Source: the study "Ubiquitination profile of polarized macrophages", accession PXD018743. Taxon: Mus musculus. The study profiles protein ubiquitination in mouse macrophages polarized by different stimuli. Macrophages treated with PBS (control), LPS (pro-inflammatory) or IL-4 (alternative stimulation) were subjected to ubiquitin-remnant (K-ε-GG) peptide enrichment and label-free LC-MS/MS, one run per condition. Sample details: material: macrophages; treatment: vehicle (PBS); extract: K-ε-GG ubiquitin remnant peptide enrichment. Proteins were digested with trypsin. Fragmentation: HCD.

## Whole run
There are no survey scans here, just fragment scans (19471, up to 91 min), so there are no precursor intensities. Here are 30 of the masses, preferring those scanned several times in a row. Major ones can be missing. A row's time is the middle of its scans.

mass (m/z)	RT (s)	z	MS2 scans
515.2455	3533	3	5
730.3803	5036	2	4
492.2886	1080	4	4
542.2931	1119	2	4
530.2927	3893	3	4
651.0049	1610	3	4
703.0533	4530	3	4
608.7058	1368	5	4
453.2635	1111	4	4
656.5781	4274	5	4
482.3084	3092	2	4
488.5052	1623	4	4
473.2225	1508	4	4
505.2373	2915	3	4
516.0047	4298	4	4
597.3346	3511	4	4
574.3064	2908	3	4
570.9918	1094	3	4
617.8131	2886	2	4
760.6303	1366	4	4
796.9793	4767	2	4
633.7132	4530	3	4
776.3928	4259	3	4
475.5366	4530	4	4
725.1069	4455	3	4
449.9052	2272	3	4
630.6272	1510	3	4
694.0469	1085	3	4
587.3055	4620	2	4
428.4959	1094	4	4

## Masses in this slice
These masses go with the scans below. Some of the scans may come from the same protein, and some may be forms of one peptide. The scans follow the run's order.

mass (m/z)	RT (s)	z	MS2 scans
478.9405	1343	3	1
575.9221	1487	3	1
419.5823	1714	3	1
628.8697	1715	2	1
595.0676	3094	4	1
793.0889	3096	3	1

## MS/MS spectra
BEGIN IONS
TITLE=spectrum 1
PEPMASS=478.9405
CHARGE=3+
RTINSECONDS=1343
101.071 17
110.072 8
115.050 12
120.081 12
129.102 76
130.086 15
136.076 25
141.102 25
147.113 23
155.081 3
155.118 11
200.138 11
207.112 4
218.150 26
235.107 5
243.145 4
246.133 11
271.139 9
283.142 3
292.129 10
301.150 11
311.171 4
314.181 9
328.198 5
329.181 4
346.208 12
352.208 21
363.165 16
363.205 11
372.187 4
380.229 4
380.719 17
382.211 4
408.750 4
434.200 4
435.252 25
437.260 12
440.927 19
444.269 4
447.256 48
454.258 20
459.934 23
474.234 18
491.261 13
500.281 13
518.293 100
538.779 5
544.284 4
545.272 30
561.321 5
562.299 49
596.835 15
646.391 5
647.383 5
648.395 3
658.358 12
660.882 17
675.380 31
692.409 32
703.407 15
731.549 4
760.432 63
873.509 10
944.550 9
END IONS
Top candidate: KAYQALK(+114.04)ATQAK (0.99)
Source protein: Large ribosomal subunit protein uL30-like 1 (Rpl7l1, Q9D8M4)
Ions assigned: {"101.071": "Imm-Q", "129.102": "y1-H2O", "130.086": "y1-NH3", "136.076": "Imm-Y", "147.113": "y1", "200.138": "b2", "207.112": "int(AY-CO)", "218.150": "y2", "235.107": "int(AY)", "246.133": "b4++", "283.142": "int(ATQ-H2O)", "292.129": "int(YQ)", "301.150": "int(ATQ)", "314.181": "int(K(+114.04)A)", "328.198": "y3-H2O", "329.181": "y3-NH3", "346.208": "y3", "363.165": "int(AYQ)", "363.205": "b3", "372.187": "int(ATQA)", "380.719": "y6++", "434.200": "int(AYQA)", "437.260": "y7++", "447.256": "y4", "474.234": "b4-NH3", "491.261": "b4", "500.281": "y5-H2O", "518.293": "y5", "544.284": "b5-H2O", "545.272": "b5-NH3", "562.299": "b5", "647.383": "a6", "658.358": "b6-NH3", "675.380": "b6", "760.432": "y6", "873.509": "y7", "944.550": "y8"}

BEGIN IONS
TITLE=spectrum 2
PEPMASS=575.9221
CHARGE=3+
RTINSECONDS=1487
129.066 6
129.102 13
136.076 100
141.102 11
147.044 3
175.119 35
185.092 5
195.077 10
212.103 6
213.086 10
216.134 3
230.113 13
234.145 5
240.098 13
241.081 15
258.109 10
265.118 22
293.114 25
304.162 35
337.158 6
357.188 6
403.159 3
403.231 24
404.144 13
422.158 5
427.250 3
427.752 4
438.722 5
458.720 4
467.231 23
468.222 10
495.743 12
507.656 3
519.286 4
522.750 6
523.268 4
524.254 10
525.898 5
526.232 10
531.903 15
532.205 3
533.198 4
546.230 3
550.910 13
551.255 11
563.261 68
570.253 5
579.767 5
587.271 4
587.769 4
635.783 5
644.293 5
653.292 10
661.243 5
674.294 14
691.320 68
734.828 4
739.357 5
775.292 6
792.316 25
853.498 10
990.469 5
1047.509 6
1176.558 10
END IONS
Top candidate: QEYEEGGK(+114.04)QC(+57.02)VER (0.99)
Source protein: Actin-like protein 6A (Actl6a, Q9Z2N8) (or a close relative)
Ions assigned: {"136.076": "Imm-Y", "175.119": "y1", "230.113": "a2", "240.098": "b2-H2O", "241.081": "b2-NH3", "258.109": "b2", "265.118": "int(EY-CO)", "293.114": "int(EY)", "304.162": "y2", "337.158": "y5-H2O++", "357.188": "int(GGK(+114.04))", "403.159": "b3-H2O", "403.231": "y3", "404.144": "b3-NH3", "422.158": "int(EYE)", "458.720": "y6-NH3++", "467.231": "y6++", "495.743": "y7++", "524.254": "y8++", "532.205": "b4-H2O", "546.230": "y4-NH3", "563.261": "y4", "579.767": "y9-H2O++", "644.293": "y10-H2O++", "653.292": "y10++", "661.243": "b5-H2O", "674.294": "y5-NH3", "691.320": "y5", "734.828": "y11++", "775.292": "b7-H2O", "1047.509": "y8"}

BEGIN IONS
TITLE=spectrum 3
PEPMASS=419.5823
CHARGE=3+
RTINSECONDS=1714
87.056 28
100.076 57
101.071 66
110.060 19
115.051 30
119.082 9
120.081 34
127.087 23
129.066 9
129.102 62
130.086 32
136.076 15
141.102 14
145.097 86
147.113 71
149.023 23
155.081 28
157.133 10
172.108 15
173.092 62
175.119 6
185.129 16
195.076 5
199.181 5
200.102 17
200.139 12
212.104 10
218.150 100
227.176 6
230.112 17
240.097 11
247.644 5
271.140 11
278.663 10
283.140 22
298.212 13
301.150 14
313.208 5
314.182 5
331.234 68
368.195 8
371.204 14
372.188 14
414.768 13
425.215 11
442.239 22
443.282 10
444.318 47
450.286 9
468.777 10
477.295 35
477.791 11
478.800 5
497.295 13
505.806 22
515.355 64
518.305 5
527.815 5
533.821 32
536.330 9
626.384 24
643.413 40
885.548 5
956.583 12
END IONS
Top candidate: ATQAK(+114.04)QALLAK (0.99)
Source protein: Large ribosomal subunit protein uL30-like 1 (Rpl7l1, Q9D8M4)
Ions assigned: {"101.071": "Imm-Q", "129.102": "y1-H2O", "130.086": "y1-NH3", "145.097": "a2", "147.113": "y1", "155.081": "b2-H2O", "157.133": "int(AL-CO)", "172.108": "int(QA-CO)", "173.092": "b2", "185.129": "int(AL)", "199.181": "int(LL-CO)", "200.102": "int(QA)", "200.139": "y2-H2O", "212.104": "int(TQ-H2O)", "218.150": "y2", "227.176": "int(LL)", "230.112": "int(TQ)", "283.140": "b3-H2O", "298.212": "int(ALL)", "301.150": "b3", "314.182": "int(AK(+114.04))", "331.234": "y3", "371.204": "int(K(+114.04)Q)", "372.188": "b4", "442.239": "int(QAK(+114.04))", "443.282": "y7++", "444.318": "y4", "478.800": "y8++", "515.355": "y5", "626.384": "y6-NH3", "643.413": "y6", "885.548": "y7", "956.583": "y8"}

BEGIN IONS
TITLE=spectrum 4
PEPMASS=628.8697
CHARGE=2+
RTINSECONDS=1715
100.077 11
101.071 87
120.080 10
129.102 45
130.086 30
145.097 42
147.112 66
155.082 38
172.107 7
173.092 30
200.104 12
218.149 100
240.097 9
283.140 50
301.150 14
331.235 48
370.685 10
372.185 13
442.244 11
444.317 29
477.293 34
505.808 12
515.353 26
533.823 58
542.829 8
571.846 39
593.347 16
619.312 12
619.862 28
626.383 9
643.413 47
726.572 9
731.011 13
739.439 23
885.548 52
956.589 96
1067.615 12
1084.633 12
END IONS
The same neutral mass as scan 3, in a different charge state and at about the same time. Shared peaks include that scan's y1, y2, y3, y4, y5, y6, y7 and y8.
Top candidate: ATQAK(+114.04)QALLAK (0.99)
Source protein: Large ribosomal subunit protein uL30-like 1 (Rpl7l1, Q9D8M4)
Ions assigned: {"101.071": "Imm-Q", "129.102": "y1-H2O", "130.086": "y1-NH3", "145.097": "a2", "147.112": "y1", "155.082": "b2-H2O", "172.107": "int(QA-CO)", "173.092": "b2", "200.104": "int(QA)", "218.149": "y2", "283.140": "b3-H2O", "301.150": "b3", "331.235": "y3", "372.185": "b4", "444.317": "y4", "515.353": "y5", "542.829": "y9++", "593.347": "y10++", "619.862": "precursor-H2O++", "626.383": "y6-NH3", "643.413": "y6", "885.548": "y7", "956.589": "y8", "1067.615": "y9-NH3", "1084.633": "y9"}

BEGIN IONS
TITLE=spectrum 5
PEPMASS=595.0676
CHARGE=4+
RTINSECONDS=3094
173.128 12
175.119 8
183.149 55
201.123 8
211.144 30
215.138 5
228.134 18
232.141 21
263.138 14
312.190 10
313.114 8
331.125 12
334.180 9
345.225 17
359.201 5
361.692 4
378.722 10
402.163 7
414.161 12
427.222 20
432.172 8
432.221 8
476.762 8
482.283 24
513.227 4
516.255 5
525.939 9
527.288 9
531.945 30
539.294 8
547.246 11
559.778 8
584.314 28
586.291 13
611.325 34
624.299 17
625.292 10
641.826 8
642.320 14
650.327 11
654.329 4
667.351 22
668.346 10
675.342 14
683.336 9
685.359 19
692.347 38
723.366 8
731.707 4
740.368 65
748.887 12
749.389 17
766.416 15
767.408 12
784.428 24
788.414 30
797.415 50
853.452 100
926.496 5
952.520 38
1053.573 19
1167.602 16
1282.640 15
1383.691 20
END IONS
Top candidate: INNK(+114.04)TVPLTDNTVIEEHLGR (0.99)
Source protein: Large ribosomal subunit protein uL30-like 1 (Rpl7l1, Q9D8M4)
Ions assigned: {"173.128": "int(TV-CO)", "175.119": "y1", "183.149": "int(PL-CO)", "201.123": "int(TV)", "211.144": "int(PL)", "215.138": "int(LT)", "228.134": "b2", "232.141": "y2", "312.190": "int(PLT)", "313.114": "int(TDN-H2O)", "331.125": "int(TDN)", "334.180": "b5-H2O++", "345.225": "y3", "432.172": "int(TDNT)", "476.762": "y8++", "482.283": "y4", "527.288": "y9++", "531.945": "y14+++", "584.314": "b4", "611.325": "y5", "641.826": "y11++", "654.329": "b11-NH3++", "667.351": "b5-H2O", "683.336": "y12-H2O++", "685.359": "b5", "692.347": "y12++", "740.368": "y6", "748.887": "y13++", "749.389": "y13++ 13C", "766.416": "b6-H2O", "767.408": "b6-NH3", "784.428": "b6", "788.414": "y14-H2O++", "797.415": "y14++", "853.452": "y7", "952.520": "y8", "1053.573": "y9", "1167.602": "y10", "1282.640": "y11", "1383.691": "y12"}

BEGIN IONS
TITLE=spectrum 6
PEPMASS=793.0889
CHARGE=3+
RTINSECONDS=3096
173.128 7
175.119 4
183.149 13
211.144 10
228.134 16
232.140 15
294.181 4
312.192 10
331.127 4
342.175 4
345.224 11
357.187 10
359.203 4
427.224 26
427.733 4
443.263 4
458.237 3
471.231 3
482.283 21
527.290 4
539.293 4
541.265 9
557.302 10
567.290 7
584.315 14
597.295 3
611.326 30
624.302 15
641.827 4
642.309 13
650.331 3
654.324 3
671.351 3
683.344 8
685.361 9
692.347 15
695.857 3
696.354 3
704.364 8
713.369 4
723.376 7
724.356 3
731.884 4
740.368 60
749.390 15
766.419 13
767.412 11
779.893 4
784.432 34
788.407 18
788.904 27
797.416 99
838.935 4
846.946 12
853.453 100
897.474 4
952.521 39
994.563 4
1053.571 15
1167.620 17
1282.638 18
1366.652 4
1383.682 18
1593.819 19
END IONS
The same neutral mass as scan 5, at another charge and at about the same time. Recurring here: scan 5's y9, y9++, y10, y11, y11++, y12, y12++ and y14++.
Top candidate: INNK(+114.04)TVPLTDNTVIEEHLGR (0.99)
Source protein: Large ribosomal subunit protein uL30-like 1 (Rpl7l1, Q9D8M4)
Ions assigned: {"175.119": "y1", "183.149": "int(PL-CO)", "211.144": "int(PL)", "228.134": "b2", "232.140": "y2", "294.181": "int(PLT-H2O)", "312.192": "int(PLT)", "331.127": "int(TDN)", "342.175": "b3", "345.224": "y3", "357.187": "int(NK(+114.04))", "443.263": "int(K(+114.04)TV)", "458.237": "int(NK(+114.04)T)", "471.231": "int(NNK(+114.04))", "482.283": "y4", "527.290": "y9++", "541.265": "int(PLTDN)", "557.302": "int(NK(+114.04)TV)", "567.290": "b4-NH3", "584.315": "b4", "611.326": "y5", "641.827": "y11++", "642.309": "int(PLTDNT)", "683.344": "y12-H2O++", "685.361": "b5", "692.347": "y12++", "704.364": "b12-H2O++", "713.369": "b12++", "740.368": "y6", "766.419": "b6-H2O", "767.412": "b6-NH3", "784.432": "b6", "788.407": "y14-H2O++", "788.904": "y14-NH3++", "797.416": "y14++", "846.946": "y15++", "853.453": "y7", "897.474": "y16++", "952.521": "y8", "994.563": "b8", "1053.571": "y9", "1167.620": "y10", "1282.638": "y11", "1366.652": "y12-NH3", "1383.682": "y12", "1593.819": "y14"}

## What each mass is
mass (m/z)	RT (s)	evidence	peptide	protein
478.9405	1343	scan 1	KAYQALK(+114.04)ATQAK	Rpl7l1
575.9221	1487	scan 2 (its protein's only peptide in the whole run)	QEYEEGGK(+114.04)QC(+57.02)VER	Actl6a (or a close relative) (rests on one peptide)
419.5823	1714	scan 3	ATQAK(+114.04)QALLAK	Rpl7l1
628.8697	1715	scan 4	ATQAK(+114.04)QALLAK	Rpl7l1
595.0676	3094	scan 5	INNK(+114.04)TVPLTDNTVIEEHLGR	Rpl7l1
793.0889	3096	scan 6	INNK(+114.04)TVPLTDNTVIEEHLGR	Rpl7l1

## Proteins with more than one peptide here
- Scans 1, 3, 4, 5 and 6: 3 peptides of Large ribosomal subunit protein uL30-like 1 (Rpl7l1, Q9D8M4). These scans cover residues 22-39 and 160-179 of its 246 residues.